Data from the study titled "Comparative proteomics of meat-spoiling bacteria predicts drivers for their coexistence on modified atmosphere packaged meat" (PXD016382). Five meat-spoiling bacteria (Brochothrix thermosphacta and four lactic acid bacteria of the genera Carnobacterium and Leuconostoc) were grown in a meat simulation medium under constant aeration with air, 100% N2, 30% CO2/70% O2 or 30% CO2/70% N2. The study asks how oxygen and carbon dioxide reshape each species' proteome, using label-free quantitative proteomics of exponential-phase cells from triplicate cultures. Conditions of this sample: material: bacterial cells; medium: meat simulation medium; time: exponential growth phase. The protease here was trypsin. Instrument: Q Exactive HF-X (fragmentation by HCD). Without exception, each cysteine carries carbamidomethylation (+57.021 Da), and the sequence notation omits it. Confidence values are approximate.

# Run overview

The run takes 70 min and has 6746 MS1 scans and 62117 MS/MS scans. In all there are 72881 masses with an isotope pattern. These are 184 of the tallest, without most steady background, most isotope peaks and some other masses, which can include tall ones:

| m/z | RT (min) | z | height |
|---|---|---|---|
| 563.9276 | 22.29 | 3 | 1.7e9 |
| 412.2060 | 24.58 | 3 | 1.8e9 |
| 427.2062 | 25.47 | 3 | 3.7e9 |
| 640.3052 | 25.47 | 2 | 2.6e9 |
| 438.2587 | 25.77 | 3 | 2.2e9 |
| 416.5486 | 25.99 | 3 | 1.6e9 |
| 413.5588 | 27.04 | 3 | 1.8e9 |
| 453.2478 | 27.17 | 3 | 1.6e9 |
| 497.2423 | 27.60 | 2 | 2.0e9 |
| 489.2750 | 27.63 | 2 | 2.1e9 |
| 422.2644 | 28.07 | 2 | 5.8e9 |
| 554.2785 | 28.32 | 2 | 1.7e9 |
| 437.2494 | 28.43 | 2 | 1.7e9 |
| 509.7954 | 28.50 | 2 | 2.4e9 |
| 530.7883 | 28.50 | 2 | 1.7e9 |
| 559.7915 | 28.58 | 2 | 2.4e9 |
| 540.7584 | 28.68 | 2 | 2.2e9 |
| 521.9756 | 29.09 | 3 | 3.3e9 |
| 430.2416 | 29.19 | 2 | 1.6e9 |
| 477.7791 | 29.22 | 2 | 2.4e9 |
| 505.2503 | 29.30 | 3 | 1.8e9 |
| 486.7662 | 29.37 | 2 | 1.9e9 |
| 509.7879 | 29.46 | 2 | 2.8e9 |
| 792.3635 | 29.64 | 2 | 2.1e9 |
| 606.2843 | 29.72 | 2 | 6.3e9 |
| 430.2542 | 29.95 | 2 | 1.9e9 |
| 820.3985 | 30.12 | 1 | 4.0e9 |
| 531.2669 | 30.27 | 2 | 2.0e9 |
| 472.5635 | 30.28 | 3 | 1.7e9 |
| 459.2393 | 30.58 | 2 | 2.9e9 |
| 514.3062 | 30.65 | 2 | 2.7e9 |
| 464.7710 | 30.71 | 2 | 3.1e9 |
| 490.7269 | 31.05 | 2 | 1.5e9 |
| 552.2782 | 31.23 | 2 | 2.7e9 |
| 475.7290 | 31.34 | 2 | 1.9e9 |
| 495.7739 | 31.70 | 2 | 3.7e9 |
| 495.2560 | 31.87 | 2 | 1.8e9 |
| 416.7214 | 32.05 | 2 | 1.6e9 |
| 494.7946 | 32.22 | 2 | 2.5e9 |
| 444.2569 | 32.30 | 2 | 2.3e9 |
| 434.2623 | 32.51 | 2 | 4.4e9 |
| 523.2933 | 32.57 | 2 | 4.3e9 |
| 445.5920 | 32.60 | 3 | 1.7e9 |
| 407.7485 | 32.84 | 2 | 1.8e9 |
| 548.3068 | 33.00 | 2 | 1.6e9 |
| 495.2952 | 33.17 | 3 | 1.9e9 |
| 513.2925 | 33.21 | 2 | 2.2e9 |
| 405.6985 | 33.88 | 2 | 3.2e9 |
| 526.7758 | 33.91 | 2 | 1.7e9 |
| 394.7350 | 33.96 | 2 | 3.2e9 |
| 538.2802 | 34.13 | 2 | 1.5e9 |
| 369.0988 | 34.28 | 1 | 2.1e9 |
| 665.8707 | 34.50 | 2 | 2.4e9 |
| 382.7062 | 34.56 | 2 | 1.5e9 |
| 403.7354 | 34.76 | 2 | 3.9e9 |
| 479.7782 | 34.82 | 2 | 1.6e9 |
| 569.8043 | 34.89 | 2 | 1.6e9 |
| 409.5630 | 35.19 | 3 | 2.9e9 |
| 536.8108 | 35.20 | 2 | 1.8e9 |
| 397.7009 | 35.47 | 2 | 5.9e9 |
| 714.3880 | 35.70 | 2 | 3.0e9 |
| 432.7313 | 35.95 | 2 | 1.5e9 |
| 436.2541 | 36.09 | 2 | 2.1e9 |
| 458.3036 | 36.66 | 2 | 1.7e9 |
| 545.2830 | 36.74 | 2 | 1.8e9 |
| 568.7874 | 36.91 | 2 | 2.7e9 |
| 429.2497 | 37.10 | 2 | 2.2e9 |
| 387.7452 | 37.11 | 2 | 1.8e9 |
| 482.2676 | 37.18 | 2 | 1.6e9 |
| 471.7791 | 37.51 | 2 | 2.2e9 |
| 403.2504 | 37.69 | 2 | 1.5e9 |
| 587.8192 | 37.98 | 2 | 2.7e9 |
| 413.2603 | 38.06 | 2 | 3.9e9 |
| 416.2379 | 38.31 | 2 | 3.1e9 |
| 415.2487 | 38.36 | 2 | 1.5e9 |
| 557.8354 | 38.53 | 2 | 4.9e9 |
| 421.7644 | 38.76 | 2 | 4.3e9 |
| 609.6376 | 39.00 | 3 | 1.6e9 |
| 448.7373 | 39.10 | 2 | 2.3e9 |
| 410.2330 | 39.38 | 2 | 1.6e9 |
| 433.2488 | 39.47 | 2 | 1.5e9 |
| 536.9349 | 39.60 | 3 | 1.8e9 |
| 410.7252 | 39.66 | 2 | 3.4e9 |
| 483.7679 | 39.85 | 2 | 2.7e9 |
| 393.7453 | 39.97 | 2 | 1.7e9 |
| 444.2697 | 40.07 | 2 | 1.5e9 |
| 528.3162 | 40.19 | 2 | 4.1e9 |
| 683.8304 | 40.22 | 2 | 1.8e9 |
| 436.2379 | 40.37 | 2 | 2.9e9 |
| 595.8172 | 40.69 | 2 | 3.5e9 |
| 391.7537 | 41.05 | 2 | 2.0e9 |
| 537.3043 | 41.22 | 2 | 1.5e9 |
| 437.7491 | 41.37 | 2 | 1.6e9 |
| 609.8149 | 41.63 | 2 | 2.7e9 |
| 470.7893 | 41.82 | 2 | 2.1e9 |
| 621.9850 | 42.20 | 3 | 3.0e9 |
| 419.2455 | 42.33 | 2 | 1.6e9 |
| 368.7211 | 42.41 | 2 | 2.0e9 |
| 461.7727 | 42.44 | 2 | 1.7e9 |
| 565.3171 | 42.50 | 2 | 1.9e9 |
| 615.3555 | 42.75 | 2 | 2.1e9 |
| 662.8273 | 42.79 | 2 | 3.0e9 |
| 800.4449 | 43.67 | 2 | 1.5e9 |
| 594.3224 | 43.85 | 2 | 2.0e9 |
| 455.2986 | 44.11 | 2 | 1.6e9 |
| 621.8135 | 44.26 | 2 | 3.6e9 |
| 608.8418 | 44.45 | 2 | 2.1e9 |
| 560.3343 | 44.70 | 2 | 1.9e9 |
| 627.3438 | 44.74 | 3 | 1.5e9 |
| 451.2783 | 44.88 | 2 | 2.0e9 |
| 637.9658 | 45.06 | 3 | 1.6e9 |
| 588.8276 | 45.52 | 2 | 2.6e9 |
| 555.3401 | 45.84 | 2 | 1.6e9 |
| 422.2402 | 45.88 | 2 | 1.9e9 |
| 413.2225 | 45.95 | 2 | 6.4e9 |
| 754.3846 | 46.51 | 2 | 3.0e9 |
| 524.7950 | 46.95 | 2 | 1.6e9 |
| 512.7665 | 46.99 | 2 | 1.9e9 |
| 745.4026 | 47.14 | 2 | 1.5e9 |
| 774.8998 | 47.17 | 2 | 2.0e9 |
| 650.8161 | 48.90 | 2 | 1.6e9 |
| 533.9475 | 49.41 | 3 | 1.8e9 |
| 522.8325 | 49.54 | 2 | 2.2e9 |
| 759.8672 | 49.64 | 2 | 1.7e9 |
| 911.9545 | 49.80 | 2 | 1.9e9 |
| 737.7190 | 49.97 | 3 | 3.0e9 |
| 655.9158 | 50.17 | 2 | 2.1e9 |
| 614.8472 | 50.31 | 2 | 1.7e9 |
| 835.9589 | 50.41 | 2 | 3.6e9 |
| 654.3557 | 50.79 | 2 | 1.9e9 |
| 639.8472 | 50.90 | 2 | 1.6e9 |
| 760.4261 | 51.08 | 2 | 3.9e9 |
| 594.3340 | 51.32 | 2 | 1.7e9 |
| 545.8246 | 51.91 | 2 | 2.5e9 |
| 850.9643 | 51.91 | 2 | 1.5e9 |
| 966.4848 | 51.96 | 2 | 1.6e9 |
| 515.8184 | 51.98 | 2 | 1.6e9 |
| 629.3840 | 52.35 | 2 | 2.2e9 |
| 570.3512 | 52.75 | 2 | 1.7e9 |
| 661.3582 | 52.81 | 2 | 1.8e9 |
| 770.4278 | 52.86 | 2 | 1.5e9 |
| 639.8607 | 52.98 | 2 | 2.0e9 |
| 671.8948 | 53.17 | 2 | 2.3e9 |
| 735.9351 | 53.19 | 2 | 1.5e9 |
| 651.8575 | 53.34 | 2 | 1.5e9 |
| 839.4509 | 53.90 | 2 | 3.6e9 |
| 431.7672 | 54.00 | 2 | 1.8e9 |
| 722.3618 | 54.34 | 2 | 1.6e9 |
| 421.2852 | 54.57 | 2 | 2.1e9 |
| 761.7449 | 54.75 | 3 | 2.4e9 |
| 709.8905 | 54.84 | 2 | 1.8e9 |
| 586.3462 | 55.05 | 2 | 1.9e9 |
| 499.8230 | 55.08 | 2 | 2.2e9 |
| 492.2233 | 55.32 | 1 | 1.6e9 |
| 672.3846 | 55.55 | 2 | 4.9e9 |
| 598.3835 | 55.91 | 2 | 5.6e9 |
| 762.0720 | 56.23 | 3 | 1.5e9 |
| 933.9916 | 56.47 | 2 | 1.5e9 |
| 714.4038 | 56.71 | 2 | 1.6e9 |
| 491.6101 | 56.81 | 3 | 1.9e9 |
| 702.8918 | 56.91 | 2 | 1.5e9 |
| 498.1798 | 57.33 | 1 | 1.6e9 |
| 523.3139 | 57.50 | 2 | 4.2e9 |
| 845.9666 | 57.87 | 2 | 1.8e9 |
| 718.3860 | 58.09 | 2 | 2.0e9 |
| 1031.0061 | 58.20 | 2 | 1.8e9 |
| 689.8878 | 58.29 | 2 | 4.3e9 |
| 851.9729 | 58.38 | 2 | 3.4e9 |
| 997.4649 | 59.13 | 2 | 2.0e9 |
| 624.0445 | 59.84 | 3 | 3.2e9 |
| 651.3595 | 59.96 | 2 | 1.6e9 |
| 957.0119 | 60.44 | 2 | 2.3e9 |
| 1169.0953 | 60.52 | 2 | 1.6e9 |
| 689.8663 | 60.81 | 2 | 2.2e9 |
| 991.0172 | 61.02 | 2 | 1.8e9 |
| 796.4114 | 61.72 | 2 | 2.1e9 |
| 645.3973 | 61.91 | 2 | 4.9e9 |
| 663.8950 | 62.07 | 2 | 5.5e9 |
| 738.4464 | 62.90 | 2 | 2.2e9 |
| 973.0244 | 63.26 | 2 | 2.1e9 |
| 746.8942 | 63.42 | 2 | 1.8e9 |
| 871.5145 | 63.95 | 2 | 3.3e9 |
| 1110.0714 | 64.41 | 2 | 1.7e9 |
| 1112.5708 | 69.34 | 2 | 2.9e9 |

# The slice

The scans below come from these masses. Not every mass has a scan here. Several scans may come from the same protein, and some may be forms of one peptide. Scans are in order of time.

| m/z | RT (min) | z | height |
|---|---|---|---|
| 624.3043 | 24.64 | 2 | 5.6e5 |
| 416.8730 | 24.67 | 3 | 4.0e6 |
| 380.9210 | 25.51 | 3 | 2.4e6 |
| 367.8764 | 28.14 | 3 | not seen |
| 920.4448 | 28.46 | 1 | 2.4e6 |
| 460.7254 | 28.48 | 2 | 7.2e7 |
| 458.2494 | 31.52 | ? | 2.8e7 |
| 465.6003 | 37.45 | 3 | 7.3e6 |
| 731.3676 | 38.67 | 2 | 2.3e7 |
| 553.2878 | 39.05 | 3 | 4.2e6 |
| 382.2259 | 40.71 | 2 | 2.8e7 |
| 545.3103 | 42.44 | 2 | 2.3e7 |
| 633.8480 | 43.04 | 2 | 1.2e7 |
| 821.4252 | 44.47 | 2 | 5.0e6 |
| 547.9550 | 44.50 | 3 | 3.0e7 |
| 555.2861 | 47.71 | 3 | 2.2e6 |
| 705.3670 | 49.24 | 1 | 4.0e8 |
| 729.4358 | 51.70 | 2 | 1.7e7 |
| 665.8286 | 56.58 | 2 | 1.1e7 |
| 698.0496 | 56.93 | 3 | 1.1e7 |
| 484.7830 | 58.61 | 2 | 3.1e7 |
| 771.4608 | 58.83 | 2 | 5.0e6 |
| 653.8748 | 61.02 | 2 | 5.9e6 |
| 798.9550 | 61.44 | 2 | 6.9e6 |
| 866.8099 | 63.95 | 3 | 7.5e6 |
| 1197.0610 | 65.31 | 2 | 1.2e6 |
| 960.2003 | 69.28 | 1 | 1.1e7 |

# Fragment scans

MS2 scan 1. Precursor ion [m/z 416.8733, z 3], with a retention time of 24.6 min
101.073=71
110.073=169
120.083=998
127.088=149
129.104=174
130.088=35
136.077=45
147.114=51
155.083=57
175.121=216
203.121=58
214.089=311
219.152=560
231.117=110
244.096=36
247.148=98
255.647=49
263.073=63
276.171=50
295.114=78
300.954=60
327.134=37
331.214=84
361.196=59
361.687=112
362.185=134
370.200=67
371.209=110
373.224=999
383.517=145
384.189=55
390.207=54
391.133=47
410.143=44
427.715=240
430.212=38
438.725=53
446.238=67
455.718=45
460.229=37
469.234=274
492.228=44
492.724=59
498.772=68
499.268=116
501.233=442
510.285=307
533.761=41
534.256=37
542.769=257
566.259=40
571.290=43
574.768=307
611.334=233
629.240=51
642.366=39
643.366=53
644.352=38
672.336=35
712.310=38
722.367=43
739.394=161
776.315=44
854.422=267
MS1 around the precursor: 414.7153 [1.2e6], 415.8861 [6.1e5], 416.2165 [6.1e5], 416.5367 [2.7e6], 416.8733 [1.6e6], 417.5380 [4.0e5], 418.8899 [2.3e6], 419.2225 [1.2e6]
Peak assignments: y_1 +R (175.121), y_2 +T (276.171), y_3 +P (373.224), y_4 +H (510.285), y_4++ (255.647), y_5 +T (611.334), y_6 +Q (739.394), y_6++ (370.200), y_7 +D (854.422), y_7++ (427.715), y_8++ +M[Oxidation] (501.233), y_9++ +F (574.768), y_9+++ (383.517), b_2 +VF (247.148), y_6-NH3 (722.367), y_6-H2O++ (361.196), y_6-NH3++ (361.687), y_8-CH4SO++ (469.234), y_8-H2O++ (492.228), y_8-NH3++ (492.724), y_9-CH4SO++ (542.769), y_9-NH3++ (566.259), a_2 (219.152), internal DQ (244.096), internal M[Oxidation]D (263.073), internal FM[Oxidation] (295.114), internal M[Oxidation]DQ (391.133), internal FM[Oxidation]D (410.143), Imm-Q (101.073), Imm-H (110.073), Imm-F (120.083)
Candidate: VFM[Oxidation]DQTHPTR as its M+1 isotope 99%
From: DUF979 domain-containing protein (CKN69_03565, A0A2R7ZTM1)

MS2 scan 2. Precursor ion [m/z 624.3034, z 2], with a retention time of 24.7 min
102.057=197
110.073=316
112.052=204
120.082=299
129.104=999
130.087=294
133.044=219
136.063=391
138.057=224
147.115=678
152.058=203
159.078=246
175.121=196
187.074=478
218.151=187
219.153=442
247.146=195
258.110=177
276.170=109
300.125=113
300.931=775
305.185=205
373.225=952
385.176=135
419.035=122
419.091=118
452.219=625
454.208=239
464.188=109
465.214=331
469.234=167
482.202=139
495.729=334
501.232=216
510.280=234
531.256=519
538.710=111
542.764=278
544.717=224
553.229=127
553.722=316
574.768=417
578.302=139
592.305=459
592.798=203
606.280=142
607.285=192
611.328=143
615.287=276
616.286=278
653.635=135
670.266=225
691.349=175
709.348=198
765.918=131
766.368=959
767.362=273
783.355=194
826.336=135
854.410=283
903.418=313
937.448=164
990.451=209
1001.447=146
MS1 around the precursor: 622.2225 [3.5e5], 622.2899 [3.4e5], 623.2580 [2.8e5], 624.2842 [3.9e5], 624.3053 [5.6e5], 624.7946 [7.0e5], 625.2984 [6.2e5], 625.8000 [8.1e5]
Peak assignments: y_1 +R (175.121), y_2 +T (276.170), y_3 +P (373.225), y_4 +H (510.280), y_5 +T (611.328), y_7 +DQ (854.410), y_8 +M[Oxidation] (1001.447), y_8++ (501.232), y_9++ +F (574.768), b_2 +VF (247.146), y_8-CH4SO++ (469.234), y_9-CH4SO++ (542.764), a_2 (219.153), precursor-CH4SO++ (592.305), precursor-H2O++ (615.287), Imm-H (110.073), Imm-F (120.082)
Candidate: VFM[Oxidation]DQTHPTR 99%
From: DUF979 domain-containing protein (CKN69_03565, A0A2R7ZTM1)
Probably co-isolated: GEASHGMICSAK [z=2] - y_1 (147.115), b_2 (187.074), y_2 (218.151), b_3 (258.110), y_3 (305.185), y_4 (465.214), b_5 (482.202), y_5 (578.302), b_7 (670.266), y_6 (709.348), y_7 (766.368), b_8 (783.355)

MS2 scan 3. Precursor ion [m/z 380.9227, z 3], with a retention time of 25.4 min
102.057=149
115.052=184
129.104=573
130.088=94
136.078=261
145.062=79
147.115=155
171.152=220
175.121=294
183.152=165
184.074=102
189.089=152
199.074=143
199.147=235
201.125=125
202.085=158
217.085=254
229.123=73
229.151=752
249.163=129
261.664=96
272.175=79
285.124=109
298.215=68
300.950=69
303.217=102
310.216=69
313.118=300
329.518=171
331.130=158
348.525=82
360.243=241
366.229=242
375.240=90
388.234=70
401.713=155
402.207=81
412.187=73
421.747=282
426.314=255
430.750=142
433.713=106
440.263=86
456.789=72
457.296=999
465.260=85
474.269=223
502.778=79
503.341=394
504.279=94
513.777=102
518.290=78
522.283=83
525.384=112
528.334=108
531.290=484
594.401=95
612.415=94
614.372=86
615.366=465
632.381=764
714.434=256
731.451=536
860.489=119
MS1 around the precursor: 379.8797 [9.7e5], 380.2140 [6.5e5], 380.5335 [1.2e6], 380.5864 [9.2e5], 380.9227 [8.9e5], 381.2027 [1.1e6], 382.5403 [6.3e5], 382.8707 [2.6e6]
Peak assignments: y_1 +R (175.121), y_2 +K (303.217), y_3 +G (360.243), y_4 +P (457.296), y_4++ (229.151), y_5 +A (528.334), y_6 +S (615.366), y_7 +V (714.434), y_9++ +VV (456.789), b_4 (426.314), b_5 +V (525.384), b_6 +S (612.415), y_4-NH3 (440.263), b_3-NH3 (310.216), b_6-H2O (594.401), internal VVV (298.215)
Candidate: KVVVVSAPGKR as its M+1 isotope 90%
From: Aspartokinase (MX635_10000, A0AAW8RBD0)

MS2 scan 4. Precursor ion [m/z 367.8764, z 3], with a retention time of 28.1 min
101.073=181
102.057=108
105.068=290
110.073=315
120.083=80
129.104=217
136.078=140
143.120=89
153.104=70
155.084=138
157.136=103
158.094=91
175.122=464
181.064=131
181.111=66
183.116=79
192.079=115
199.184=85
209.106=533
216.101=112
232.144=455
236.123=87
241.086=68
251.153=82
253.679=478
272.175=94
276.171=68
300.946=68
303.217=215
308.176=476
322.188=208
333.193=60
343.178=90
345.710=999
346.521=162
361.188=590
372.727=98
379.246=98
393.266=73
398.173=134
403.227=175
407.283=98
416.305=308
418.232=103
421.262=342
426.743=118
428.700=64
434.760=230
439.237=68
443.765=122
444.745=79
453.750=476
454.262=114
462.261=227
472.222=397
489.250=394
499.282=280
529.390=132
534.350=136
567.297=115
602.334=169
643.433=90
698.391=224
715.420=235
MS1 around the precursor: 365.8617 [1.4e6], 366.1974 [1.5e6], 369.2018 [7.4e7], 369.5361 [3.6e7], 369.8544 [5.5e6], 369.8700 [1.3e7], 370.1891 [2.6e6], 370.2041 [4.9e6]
Peak assignments: y_1 +R (175.122), y_2 +K (303.217), y_3 +L (416.305), y_4 +L (529.390), y_5 +N (643.433), y_6++ +N (379.246), y_7++ +E (443.765), b_2 +SQ (216.101), y_1-NH3 (158.094), y_7-H2O++ (434.760), y_8-NH3++ (499.282), Imm-Q (101.073), Imm-E (102.057)
Candidate: SQENNLLKR 99%
From: a variant or close relative of Aspartokinase (MX635_10000, A0AAW8RBD0)

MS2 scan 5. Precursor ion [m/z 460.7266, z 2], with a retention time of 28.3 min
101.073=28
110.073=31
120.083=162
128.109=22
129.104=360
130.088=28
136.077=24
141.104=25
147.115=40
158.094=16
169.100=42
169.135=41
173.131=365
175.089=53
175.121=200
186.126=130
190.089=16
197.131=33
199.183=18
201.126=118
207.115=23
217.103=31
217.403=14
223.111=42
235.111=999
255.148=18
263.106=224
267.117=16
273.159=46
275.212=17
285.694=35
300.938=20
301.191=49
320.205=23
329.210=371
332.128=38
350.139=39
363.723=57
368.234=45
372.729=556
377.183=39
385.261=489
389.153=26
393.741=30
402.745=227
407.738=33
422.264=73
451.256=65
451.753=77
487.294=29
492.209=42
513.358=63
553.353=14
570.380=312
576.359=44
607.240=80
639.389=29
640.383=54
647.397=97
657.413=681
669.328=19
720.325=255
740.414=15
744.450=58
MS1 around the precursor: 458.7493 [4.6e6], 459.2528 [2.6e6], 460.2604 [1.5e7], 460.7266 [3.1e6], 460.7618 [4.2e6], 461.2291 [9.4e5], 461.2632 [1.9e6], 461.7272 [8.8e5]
Peak assignments: y_1 +R (175.121), y_3 +SD (377.183), y_4 +D (492.209), y_5 +D (607.240), y_6 +L (720.325), b_2 +TV (201.126), y_1-NH3 (158.094), a_2 (173.131)
Candidate: TVLDDSDR 98%
From: DUF979 domain-containing protein (CKN69_03565, A0A2R7ZTM1)

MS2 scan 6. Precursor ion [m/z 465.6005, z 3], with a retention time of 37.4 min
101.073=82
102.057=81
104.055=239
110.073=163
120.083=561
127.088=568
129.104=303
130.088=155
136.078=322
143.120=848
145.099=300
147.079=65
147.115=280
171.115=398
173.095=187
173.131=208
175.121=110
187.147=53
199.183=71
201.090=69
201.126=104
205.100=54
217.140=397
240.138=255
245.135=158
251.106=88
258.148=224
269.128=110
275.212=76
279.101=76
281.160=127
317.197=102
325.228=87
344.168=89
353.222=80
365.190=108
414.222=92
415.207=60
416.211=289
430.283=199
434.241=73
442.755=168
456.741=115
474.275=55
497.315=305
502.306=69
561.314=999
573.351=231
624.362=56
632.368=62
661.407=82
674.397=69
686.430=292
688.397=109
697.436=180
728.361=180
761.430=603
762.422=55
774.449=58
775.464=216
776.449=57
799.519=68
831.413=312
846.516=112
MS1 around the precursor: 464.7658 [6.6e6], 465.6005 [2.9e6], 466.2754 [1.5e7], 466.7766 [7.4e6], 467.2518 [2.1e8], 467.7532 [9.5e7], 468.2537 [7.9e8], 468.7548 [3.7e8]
Peak assignments: y_1 +K (147.115), y_2 +K (275.212), y_8 (846.516), y_13++ (624.362), b_2 +FG (205.100), y_1-H2O (129.104), y_1-NH3 (130.088), Imm-Q (101.073), Imm-F (120.083)
Candidate: FGGSSLASATQLKK 90%
From: Aspartokinase (MX635_10000, A0AAW8RBD0)

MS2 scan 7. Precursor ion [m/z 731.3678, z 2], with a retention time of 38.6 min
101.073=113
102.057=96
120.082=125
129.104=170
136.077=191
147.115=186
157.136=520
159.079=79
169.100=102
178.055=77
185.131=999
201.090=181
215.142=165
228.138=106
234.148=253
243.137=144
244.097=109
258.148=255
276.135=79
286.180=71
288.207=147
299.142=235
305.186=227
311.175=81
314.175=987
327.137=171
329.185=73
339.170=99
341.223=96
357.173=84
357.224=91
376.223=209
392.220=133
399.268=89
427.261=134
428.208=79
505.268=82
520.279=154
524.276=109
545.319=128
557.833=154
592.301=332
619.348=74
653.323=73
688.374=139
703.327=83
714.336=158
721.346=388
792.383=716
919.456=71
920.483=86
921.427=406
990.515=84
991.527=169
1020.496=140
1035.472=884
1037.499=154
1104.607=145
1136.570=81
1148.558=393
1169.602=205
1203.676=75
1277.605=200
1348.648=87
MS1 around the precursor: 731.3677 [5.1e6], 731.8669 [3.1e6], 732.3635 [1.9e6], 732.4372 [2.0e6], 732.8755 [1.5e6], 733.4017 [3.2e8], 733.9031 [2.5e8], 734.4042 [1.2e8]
Peak assignments: y_1 +K (147.115), y_2 +S (234.148), y_3 +A (305.186), y_4 +A (376.223), y_5 +E (505.268), y_6 +S (592.301), y_7 +E (721.346), y_8 +A (792.383), y_9 +E (921.427), y_10 +N (1035.472), y_11 +L (1148.558), y_12 +E (1277.605), y_13 +A (1348.648), b_2 +LA (185.131), b_3 +E (314.175), b_4 +L (427.261), y_1-H2O (129.104), b_5-NH3 (524.276), b_6-NH3 (653.323), a_2 (157.136), a_3 (286.180), a_4 (399.268), internal AS (159.079), internal AE (201.090), internal EL-CO (215.142), internal LN (228.138), internal EL (243.137), internal NE (244.097), Imm-E (102.057)
Candidate: LAELNEAESEAASK 99%
From: DUF979 domain-containing protein (CKN69_03565, A0A2R7ZTM1)

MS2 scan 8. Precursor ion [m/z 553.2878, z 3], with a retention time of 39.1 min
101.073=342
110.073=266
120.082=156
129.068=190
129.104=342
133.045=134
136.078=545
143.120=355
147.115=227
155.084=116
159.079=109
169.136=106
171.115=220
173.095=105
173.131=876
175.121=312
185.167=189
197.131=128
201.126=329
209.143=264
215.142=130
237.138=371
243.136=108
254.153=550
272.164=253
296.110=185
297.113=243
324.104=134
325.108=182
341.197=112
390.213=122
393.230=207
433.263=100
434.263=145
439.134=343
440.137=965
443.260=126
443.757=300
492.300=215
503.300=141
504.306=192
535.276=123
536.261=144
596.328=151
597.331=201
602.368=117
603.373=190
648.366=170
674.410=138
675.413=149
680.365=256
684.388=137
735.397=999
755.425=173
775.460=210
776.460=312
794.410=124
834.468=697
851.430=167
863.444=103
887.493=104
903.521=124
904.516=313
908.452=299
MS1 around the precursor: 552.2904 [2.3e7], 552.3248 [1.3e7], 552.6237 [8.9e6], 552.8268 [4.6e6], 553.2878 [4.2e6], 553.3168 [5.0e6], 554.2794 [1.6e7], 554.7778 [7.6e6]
Peak assignments: y_1 +R (175.121), y_6 (684.388), y_7 +A (755.425), b_2 +AV (171.115), a_2 (143.120), Imm-H (110.073)
Candidate: AVVDEEM[Oxidation]IATGTHIR 90%
From: Thioesterase (CKN69_10420, A0A2R8A0F6)

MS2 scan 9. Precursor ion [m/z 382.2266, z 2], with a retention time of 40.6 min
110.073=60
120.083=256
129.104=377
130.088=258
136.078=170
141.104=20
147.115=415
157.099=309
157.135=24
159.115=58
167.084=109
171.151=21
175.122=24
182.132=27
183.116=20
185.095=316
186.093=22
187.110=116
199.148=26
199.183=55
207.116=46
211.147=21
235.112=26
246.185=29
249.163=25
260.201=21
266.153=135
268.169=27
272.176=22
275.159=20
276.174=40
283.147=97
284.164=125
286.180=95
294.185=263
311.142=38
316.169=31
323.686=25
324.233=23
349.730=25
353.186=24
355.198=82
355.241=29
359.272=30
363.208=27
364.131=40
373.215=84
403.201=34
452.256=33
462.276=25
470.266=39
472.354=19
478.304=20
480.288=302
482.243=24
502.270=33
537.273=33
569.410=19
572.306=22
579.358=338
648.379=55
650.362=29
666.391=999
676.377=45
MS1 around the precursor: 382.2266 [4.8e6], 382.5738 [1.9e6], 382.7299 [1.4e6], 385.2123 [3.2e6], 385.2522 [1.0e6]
Peak assignments: y_1 +K (147.115), y_2 +F (294.185), y_6 (650.362), b_2 +IP (211.147), b_3 +G (268.169), b_5 +TT (470.266), y_1-H2O (129.104), y_1-NH3 (130.088), y_2-H2O (276.174), b_5-H2O (452.256), Imm-F (120.083)
Candidate: IPGTTFK 40%; PSVVSFK 25%
From: Aryl-phospho-beta-d-glucosidase (bglC, A0A1D2LN51, Brochothrix thermosphacta), if the peptide is right

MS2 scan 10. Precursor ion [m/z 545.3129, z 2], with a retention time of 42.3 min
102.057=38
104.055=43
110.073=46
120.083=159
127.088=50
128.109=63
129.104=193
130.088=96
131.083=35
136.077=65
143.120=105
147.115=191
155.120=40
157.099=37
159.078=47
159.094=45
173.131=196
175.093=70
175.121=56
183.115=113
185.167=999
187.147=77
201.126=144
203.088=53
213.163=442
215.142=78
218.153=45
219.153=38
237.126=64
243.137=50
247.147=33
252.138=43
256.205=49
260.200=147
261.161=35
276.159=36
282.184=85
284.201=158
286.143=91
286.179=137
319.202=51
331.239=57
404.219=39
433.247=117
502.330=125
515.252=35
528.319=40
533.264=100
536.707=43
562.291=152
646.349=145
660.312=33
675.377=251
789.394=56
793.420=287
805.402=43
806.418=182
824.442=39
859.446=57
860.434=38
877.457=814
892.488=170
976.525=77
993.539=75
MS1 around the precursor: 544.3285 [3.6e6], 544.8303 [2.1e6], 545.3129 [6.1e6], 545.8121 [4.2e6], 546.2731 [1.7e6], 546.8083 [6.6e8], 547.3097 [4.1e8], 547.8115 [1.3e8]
Peak assignments: y_1 +K (147.115), y_2 +A (218.153), y_3 +T (319.202), y_4 +N (433.247), y_5 +E (562.291), y_6 +L (675.377), y_7 +M (806.418), y_8 +A (877.457), y_9 +V (976.525), b_2 +LV (213.163), b_3 +A (284.201), y_1-H2O (129.104), y_1-NH3 (130.088), y_2-NH3 (201.126), y_7-NH3 (789.394), y_8-H2O (859.446), y_8-NH3 (860.434), a_2 (185.167), a_3 (256.205), internal AM-CO (175.093), internal AM (203.088), internal LE-CO (215.142), internal LE (243.137), Imm-E (102.057), Imm-M (104.055)
Candidate: LVAMLENTAK 90%
From: Thioesterase (CKN69_10420, A0A2R8A0F6)

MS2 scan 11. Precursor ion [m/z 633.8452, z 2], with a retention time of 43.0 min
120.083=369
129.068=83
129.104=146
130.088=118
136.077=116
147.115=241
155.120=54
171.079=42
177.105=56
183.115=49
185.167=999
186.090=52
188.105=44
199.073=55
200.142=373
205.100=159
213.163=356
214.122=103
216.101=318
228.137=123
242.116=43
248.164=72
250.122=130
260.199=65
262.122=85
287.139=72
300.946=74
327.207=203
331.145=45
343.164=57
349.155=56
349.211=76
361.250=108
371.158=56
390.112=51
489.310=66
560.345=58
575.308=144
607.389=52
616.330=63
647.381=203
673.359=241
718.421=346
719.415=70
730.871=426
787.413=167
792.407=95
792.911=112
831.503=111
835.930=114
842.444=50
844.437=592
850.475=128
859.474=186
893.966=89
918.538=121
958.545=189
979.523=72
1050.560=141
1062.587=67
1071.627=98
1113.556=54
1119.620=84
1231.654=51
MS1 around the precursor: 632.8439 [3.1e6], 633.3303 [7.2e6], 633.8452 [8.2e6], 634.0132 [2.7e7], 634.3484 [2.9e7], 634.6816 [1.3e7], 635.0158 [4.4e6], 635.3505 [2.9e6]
Relative to scan 6, this peptide measures about 128.10 Da lighter. The peaks in common include that scan's b_2 and y_1. Shifted by that mass: that scan's y_8 to 718.421 (y_7 here).
Peak assignments: y_1 +K (147.115), y_2 +L (260.199), y_4 +TQ (489.310), y_5 +A (560.345), y_6 +S (647.381), y_7 +A (718.421), y_8 +L (831.503), y_9 +S (918.538), y_11 +GS (1062.587), y_12 +G (1119.620), b_2 +FG (205.100), b_3 +G (262.122), b_4 +S (349.155), y_1-H2O (129.104), y_1-NH3 (130.088), b_4-H2O (331.145), a_2 (177.105), Imm-F (120.083)
Candidate: FGGSSLASATQLK 99%
From: Aspartokinase (MX635_10000, A0AAW8RBD0)
Probably co-isolated: LVNIDNCLVQRPETTK [z=3] - b_2 (213.163), y_2 (248.164), b_3 (327.207), y_3 (349.211), y_5 (575.308), y_7 (859.474), y_8 (958.545), y_9 (1071.627)

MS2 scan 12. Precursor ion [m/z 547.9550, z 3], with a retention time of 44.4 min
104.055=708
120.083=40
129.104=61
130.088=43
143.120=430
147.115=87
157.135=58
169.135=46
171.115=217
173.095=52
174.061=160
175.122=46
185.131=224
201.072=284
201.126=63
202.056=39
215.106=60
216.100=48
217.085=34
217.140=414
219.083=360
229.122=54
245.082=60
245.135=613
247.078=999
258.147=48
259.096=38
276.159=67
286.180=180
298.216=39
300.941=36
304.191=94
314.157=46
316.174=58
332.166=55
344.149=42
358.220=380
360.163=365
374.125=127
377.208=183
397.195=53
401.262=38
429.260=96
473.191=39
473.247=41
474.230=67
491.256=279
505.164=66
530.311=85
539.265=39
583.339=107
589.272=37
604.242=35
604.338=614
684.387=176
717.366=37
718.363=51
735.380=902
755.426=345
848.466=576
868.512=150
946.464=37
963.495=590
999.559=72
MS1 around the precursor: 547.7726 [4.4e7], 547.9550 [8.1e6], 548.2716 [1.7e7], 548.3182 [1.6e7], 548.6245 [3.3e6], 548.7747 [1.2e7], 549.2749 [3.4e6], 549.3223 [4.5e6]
Relative to scan 8, the neutral mass is about 16.00 Da lighter. Shared peaks include that scan's b_2, y_1, y_6 and y_7.
Peak assignments: y_1 +R (175.122), y_5 (583.339), y_6 +T (684.387), y_7 +A (755.426), y_8 +I (868.512), y_9 +M (999.559), b_2 +AV (171.115), a_2 (143.120), Imm-M (104.055)
Candidate: AVVDEEMIATGTHIR 99%
From: Thioesterase (CKN69_10420, A0A2R8A0F6)

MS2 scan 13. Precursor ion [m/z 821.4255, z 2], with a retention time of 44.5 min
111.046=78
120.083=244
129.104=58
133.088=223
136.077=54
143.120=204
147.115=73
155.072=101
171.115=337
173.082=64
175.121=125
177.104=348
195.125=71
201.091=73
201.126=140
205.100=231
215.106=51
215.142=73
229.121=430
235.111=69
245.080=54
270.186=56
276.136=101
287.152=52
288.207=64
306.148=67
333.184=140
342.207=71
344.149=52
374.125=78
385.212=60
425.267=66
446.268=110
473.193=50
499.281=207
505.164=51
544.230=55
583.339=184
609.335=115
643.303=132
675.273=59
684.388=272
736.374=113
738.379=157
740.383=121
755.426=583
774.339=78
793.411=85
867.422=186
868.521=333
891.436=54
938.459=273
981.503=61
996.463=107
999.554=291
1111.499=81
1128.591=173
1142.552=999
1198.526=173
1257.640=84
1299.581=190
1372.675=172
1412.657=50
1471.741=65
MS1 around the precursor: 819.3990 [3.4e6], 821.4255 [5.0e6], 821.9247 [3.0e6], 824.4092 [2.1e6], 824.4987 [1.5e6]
The same neutral mass as scan 12, at another charge and at about the same time. Recurring here: that scan's b_2, y_1, y_5, y_6, y_7 and y_9.
Peak assignments: y_1 +R (175.121), y_2 +I (288.207), y_3 +H (425.267), y_5 +GT (583.339), y_6 +T (684.388), y_7 +A (755.426), y_9 +MI (999.554), y_10 +E (1128.591), y_11 +E (1257.640), y_12 +D (1372.675), y_13 +V (1471.741), y_13++ (736.374), b_2 +AV (171.115), b_3 +V (270.186), b_4 +D (385.212), b_6 +EE (643.303), b_7 +M (774.339), a_2 (143.120), internal VDE (344.149), internal DEE (374.125), internal VDEE (473.193), internal DEEM (505.164)
Candidate: AVVDEEMIATGTHIR 99%
From: Thioesterase (CKN69_10420, A0A2R8A0F6)

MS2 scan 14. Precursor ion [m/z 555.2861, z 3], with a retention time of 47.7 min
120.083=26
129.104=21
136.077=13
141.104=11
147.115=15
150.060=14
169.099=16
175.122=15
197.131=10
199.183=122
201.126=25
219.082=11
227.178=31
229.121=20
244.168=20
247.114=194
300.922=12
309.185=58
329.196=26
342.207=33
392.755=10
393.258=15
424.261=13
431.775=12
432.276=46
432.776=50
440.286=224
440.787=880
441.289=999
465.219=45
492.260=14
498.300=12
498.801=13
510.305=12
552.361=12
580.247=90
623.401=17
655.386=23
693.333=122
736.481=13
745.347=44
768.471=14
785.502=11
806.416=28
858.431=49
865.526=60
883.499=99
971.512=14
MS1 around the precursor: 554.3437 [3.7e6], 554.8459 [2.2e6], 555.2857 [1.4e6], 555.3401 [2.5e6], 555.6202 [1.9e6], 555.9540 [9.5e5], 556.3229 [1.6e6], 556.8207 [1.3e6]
Peak assignments: y_1 +K (147.115), y_4 +CGT (465.219), y_5 +D (580.247), y_6 +I (693.333), y_7 +L (806.416), b_7 (745.347), b_8 +L (858.431), b_9 +L (971.512), y_1-H2O (129.104)
Candidate: ADDKVTDLLIDCGTK 90%
From: Aspartokinase (MX635_10000, A0AAW8RBD0)
Probably co-isolated: LIDIVNPTPK [z=2] - b_2 (227.178), y_2 (244.168), b_3 (342.207), y_6 (655.386), y_7 (768.471), y_8 (883.499)

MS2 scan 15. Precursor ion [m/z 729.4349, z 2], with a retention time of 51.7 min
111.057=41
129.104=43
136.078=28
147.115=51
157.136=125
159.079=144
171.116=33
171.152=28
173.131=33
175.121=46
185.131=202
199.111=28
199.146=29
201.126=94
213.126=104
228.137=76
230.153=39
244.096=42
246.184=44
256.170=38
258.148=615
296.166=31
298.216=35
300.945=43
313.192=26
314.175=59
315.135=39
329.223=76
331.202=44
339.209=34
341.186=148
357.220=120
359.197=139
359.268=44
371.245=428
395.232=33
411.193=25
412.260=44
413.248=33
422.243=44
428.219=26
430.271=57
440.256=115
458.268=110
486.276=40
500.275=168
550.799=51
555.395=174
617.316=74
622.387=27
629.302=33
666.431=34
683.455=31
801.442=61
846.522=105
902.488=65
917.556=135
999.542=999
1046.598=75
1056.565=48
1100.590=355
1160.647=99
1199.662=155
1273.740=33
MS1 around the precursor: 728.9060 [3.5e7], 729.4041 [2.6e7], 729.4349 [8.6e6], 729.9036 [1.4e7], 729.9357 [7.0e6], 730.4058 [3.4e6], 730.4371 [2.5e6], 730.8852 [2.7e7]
Peak assignments: y_1 +K (147.115), y_2 +V (246.184), y_3 +L (359.268), y_5 +PV (555.395), y_6 +Q (683.455), y_7 +Y (846.522), y_8 +A (917.556), y_9 +E (1046.598), y_10 +N (1160.647), y_11 +L (1273.740), b_2 +AL (185.131), b_3 +L (298.216), b_4 +N (412.260), y_1-H2O (129.104), y_6-NH3 (666.431), b_4-NH3 (395.232), a_2 (157.136), internal NEA (315.135), internal LNEA (428.219), Imm-Y (136.078)
Candidate: ALLNEAYQPVLVK 99%
From: Aspartokinase (MX635_10000, A0AAW8RBD0)

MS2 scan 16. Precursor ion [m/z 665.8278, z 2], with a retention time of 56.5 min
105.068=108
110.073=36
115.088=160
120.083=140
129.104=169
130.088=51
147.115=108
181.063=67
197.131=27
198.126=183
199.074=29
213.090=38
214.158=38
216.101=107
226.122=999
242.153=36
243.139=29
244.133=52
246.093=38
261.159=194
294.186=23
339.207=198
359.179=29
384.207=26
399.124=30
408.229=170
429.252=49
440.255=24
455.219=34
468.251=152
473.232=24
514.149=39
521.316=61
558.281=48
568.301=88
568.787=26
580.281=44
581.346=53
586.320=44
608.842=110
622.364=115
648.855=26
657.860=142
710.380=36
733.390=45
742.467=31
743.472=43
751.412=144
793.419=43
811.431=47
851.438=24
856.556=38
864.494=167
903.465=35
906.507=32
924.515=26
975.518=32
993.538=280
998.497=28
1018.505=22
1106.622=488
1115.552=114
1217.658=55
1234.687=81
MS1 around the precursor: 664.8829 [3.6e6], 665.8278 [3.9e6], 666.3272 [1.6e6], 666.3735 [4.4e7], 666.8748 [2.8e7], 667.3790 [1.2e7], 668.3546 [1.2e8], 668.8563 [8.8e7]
Peak assignments: y_1 +K (147.115), y_2 +F (294.186), y_7 (903.465), y_8 +D (1018.505), y_9 +P (1115.552), y_9++ (558.281), b_2 +SQ (216.101), y_1-H2O (129.104), y_1-NH3 (130.088), b_2-NH3 (199.074), Imm-F (120.083)
Candidate: SQPDYFLDAFK 90%
From: Aspartokinase (MX635_10000, A0AAW8RBD0)
Probably co-isolated: PQIEIETLFNK [z=2] - b_2 (226.122), y_2 (261.159), b_3 (339.207), y_3 (408.229), b_4 (468.251), y_4 (521.316), y_5 (622.364), b_6 (710.380), y_6 (751.412), b_7 (811.431), y_7 (864.494), b_8 (924.515), y_8 (993.538), y_9 (1106.622), y_10 (1234.687)

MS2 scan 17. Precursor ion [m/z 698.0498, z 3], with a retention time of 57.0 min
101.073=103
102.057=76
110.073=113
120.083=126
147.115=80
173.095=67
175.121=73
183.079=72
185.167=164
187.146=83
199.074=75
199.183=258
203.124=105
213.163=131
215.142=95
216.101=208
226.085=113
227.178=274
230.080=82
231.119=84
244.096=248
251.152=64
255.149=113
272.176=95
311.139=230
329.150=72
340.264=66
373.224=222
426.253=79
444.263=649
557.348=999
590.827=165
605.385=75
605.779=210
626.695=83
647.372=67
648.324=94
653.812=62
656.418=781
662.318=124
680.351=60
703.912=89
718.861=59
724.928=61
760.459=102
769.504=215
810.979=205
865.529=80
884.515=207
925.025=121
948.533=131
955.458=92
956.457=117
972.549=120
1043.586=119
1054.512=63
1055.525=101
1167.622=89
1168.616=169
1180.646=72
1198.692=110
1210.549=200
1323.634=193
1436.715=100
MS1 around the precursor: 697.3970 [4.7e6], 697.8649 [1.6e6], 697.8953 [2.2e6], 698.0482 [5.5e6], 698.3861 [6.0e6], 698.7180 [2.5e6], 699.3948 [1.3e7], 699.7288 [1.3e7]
Peak assignments: y_1 +R (175.121), y_2 +P (272.176), y_3 +T (373.224), y_4 +A (444.263), y_5 +L (557.348), y_6 +V (656.418), y_7 +L (769.504), y_12 (1198.692), y_14++ +HL (724.928), y_18++ (925.025), b_2 +NE (244.096), b_12 (1210.549), b_12++ (605.779), b_13 +L (1323.634), b_13++ (662.318), b_14 +L (1436.715), b_14++ (718.861), y_2-NH3 (255.149), y_4-H2O (426.253), b_2-H2O (226.085), b_13-NH3++ (653.812), a_2 (216.101), internal TA (173.095), internal LV-CO (185.167), internal LL-CO (199.183), internal LV (213.163), internal LL (227.178), internal LH (251.152), Imm-E (102.057), Imm-H (110.073)
Candidate: NEDTALHLGSGDLLVLATPR 99%
From: Thioesterase (CKN69_10420, A0A2R8A0F6)

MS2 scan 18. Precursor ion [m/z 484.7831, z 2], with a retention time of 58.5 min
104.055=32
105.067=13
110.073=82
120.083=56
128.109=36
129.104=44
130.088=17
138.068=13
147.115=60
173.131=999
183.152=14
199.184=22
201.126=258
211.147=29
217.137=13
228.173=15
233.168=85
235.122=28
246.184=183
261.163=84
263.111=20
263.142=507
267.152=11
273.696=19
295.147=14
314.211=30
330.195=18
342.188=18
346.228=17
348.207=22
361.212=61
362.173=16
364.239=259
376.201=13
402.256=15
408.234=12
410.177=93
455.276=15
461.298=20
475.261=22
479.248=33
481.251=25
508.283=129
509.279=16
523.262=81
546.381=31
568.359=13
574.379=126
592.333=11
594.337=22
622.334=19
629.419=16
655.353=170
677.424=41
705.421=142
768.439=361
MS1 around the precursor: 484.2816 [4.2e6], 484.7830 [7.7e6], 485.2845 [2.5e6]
Peak assignments: y_1 +K (147.115), y_2 +V (246.184), y_3 +D (361.212), y_4 +F (508.283), y_5 +F (655.353), y_6 +L (768.439), b_2 +SI (201.126), b_3 +L (314.211), y_1-H2O (129.104), y_1-NH3 (130.088), y_2-H2O (228.173), a_2 (173.131), internal LF-CO (233.168), internal LF (261.163), internal FF-CO (267.152), internal FF (295.147), internal FDV (362.173), internal LFF (408.234), internal FFD (410.177), internal LFFD (523.262), Imm-F (120.083)
Candidate: SILFFDVK 99%
From: Thioesterase (CKN69_10420, A0A2R8A0F6)

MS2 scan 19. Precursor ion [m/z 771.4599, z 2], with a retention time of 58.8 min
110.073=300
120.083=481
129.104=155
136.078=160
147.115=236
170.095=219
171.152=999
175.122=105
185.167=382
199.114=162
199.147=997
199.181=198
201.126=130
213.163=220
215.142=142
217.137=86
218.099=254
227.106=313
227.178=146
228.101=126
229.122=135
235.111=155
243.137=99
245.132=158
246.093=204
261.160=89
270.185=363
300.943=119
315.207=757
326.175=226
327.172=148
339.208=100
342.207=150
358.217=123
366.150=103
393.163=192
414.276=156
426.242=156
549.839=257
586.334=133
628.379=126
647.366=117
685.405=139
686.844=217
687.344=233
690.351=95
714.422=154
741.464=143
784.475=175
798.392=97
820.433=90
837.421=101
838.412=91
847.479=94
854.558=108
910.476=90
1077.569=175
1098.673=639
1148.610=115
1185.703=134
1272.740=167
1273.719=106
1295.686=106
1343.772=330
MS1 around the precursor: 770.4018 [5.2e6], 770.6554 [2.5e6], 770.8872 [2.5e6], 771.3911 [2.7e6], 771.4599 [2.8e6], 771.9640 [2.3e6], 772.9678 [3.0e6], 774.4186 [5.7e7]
Peak assignments: y_1 +K (147.115), y_3 +PA (315.207), y_4 +V (414.276), y_6 +DV (628.379), y_7 +L (741.464), y_10 +PFL (1098.673), y_10++ (549.839), y_11 +S (1185.703), y_12 +S (1272.740), y_13 +A (1343.772), b_2 +VV (199.147), b_3 +A (270.185), y_1-H2O (129.104), y_2-NH3 (201.126), b_4-H2O (339.208), b_5-H2O (426.242), a_2 (171.152), internal PF-CO (217.137), internal LL (227.178), internal LD (229.122), internal PF (245.132), internal LLD (342.207), internal PFL (358.217), internal PFLLD (586.334), internal PFLLDV (685.405), Imm-F (120.083)
Candidate: VVASSPFLLDVVPAK 99%
From: DUF1116 domain-containing protein (MX635_05365, A0AAW8R8Z6)

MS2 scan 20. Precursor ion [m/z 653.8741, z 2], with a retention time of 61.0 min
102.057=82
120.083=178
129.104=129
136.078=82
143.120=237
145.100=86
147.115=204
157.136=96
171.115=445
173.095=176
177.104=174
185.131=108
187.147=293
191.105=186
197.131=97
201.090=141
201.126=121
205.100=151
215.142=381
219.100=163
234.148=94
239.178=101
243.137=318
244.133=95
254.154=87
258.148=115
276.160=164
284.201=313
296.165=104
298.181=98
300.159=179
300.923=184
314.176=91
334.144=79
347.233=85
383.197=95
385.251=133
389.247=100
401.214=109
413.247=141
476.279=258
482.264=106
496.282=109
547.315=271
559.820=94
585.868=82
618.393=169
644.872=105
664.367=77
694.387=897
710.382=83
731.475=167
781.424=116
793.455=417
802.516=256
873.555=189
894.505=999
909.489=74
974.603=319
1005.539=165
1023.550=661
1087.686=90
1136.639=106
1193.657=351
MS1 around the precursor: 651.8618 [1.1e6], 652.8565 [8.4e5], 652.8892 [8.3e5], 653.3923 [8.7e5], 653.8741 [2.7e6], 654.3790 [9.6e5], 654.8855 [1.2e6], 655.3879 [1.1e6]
Peak assignments: y_1 +K (147.115), y_2 +E (276.160), y_3 +I (389.247), y_4 +S (476.279), y_5 +A (547.315), y_6 +F (694.387), y_7 +V (793.455), y_8 +T (894.505), y_9 +E (1023.550), y_10 +L (1136.639), y_11 +G (1193.657), b_2 +LG (171.115), b_3 +L (284.201), b_4 +E (413.247), y_1-H2O (129.104), y_2-H2O (258.148), y_9-H2O (1005.539), y_10-H2O++ (559.820), b_5-H2O (496.282), a_2 (143.120), a_4 (385.251), precursor-H2O++ (644.872), internal TV (201.126), internal LE-CO (215.142), internal LE (243.137), internal GLE (300.159), Imm-E (102.057), Imm-F (120.083)
Candidate: LGLETVFASIEK 99%
From: N-acetyltransferase domain-containing protein (CKN69_01160, A0A7Z8D0T8)

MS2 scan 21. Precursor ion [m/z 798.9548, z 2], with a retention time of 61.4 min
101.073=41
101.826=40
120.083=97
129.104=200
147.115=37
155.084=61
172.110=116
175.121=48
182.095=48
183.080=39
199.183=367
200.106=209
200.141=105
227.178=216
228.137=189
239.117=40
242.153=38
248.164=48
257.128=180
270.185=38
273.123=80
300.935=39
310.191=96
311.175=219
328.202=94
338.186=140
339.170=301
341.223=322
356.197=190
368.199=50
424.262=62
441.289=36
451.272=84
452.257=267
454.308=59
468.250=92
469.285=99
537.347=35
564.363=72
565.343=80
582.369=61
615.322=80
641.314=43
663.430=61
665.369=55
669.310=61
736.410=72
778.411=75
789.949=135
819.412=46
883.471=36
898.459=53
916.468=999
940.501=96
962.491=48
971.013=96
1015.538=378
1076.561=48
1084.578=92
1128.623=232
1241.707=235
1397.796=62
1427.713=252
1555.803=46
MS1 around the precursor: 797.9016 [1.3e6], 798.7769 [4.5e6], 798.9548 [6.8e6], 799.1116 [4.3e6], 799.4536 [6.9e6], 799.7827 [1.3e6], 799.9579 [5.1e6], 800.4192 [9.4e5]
Peak assignments: y_1 +K (147.115), y_2 +T (248.164), y_4 +GY (468.250), y_5 +F (615.322), y_7 +GF (819.412), y_8 +P (916.468), y_9 +V (1015.538), y_10 +I (1128.623), y_11 +L (1241.707), y_13 +GV (1397.796), b_2 +QA (200.106), b_3 +G (257.128), b_4 +V (356.197), b_5 +L (469.285), b_6 +I (582.369), y_1-H2O (129.104), y_8-H2O (898.459), b_2-H2O (182.095), b_2-NH3 (183.080), b_3-H2O (239.117), b_4-H2O (338.186), b_4-NH3 (339.170), b_5-H2O (451.272), b_5-NH3 (452.257), b_6-H2O (564.363), b_6-NH3 (565.343), b_7-H2O (663.430), a_1 (101.073), a_2 (172.110), a_4 (328.202), a_5 (441.289), precursor-H2O++ (789.949), internal PG (155.084), internal LI-CO (199.183), internal LI (227.178), internal AGV (228.137), internal GVL (270.185), internal AGVL (341.223), internal PGFFGY (669.310), Imm-F (120.083)
Candidate: QAGVLIVPGFFGYTK 99%
From: Aspartokinase (MX635_10000, A0AAW8RBD0)

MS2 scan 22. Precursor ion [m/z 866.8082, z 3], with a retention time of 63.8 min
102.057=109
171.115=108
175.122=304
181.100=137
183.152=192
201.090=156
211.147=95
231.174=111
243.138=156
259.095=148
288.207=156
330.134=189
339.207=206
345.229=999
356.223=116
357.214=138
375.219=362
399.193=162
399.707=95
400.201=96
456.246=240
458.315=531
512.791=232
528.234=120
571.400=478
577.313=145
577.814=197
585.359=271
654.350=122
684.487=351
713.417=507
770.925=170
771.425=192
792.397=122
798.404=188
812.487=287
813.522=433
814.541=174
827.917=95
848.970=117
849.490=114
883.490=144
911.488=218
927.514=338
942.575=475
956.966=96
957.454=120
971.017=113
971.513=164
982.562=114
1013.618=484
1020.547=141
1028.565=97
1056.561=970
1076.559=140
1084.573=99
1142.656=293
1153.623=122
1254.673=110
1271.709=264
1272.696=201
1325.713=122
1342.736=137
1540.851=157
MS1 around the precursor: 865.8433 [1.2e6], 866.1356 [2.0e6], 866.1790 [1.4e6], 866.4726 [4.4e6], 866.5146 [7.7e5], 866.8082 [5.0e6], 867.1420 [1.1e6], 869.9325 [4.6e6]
Peak assignments: no assignments
Candidate: no peptide assigned

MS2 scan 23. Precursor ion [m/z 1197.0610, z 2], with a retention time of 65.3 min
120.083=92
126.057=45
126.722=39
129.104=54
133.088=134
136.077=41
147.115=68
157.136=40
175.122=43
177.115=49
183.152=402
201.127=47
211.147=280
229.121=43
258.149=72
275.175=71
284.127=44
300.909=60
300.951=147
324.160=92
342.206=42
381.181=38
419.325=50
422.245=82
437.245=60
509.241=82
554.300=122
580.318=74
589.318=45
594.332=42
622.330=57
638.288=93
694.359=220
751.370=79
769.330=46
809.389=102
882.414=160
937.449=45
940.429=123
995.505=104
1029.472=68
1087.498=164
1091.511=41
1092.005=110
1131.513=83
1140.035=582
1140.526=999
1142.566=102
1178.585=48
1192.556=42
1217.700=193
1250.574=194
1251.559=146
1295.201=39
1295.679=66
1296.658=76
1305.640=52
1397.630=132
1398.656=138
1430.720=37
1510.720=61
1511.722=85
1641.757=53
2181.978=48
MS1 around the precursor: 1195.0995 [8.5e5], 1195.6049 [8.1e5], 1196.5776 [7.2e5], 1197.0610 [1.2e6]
Peak assignments: no assignments
Candidate: unidentified

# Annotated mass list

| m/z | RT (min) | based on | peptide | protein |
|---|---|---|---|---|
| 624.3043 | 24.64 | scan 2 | VFM[Oxidation]DQTHPTR | DUF979 domain-containing protein (A0A2R7ZTM1) |
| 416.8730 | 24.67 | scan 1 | VFM[Oxidation]DQTHPTR as its M+1 isotope | DUF979 domain-containing protein (A0A2R7ZTM1) |
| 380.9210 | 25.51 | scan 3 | KVVVVSAPGKR as its M+1 isotope | Aspartokinase (A0AAW8RBD0) |
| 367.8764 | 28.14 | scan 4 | SQENNLLKR | a variant or close relative of Aspartokinase (A0AAW8RBD0) |
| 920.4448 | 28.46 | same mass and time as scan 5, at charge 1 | TVLDDSDR | DUF979 domain-containing protein (A0A2R7ZTM1) |
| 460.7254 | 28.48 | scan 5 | TVLDDSDR | DUF979 domain-containing protein (A0A2R7ZTM1) |
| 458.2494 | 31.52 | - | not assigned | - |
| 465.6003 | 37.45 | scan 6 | FGGSSLASATQLKK | Aspartokinase (A0AAW8RBD0) |
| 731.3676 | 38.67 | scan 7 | LAELNEAESEAASK | DUF979 domain-containing protein (A0A2R7ZTM1) |
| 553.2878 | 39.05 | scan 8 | AVVDEEM[Oxidation]IATGTHIR | Thioesterase (A0A2R8A0F6) |
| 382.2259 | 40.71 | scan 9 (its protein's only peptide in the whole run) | IPGTTFK (only a guess) | bglC, if the peptide is right (rests on one peptide) |
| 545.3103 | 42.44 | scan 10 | LVAMLENTAK | Thioesterase (A0A2R8A0F6) |
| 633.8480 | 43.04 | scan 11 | FGGSSLASATQLK | Aspartokinase (A0AAW8RBD0) |
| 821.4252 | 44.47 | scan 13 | AVVDEEMIATGTHIR | Thioesterase (A0A2R8A0F6) |
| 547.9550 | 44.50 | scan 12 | AVVDEEMIATGTHIR | Thioesterase (A0A2R8A0F6) |
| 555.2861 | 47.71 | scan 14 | ADDKVTDLLIDCGTK | Aspartokinase (A0AAW8RBD0) |
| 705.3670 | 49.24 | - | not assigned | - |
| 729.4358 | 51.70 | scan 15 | ALLNEAYQPVLVK | Aspartokinase (A0AAW8RBD0) |
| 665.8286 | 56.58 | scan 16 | SQPDYFLDAFK | Aspartokinase (A0AAW8RBD0) |
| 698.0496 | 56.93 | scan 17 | NEDTALHLGSGDLLVLATPR | Thioesterase (A0A2R8A0F6) |
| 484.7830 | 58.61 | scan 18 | SILFFDVK | Thioesterase (A0A2R8A0F6) |
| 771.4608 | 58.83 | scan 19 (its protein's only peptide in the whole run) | VVASSPFLLDVVPAK | DUF1116 domain-containing protein (A0AAW8R8Z6) (rests on one peptide) |
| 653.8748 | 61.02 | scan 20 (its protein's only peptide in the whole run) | LGLETVFASIEK | N-acetyltransferase domain-containing protein (A0A7Z8D0T8) (rests on one peptide) |
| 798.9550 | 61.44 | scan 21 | QAGVLIVPGFFGYTK | Aspartokinase (A0AAW8RBD0) |
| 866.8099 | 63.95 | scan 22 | not assigned | - |
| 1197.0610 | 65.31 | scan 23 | not assigned | - |
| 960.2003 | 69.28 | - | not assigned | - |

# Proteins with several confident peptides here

- Scans 1, 2, 5 and 7: 3 peptides of DUF979 domain-containing protein (CKN69_03565, A0A2R7ZTM1). These scans cover residues 27-36, 82-95 and 148-155 of its 307 residues.
- Scans 3, 4, 6, 11, 14, 15, 16 and 21: 8 peptides of Aspartokinase (MX635_10000, A0AAW8RBD0) or of its close relatives.
- Scans 8, 10, 12, 13, 17 and 18: 4 peptides of Thioesterase (CKN69_10420, A0A2R8A0F6). These scans cover residues 13-42 and 86-108 of its 120 residues.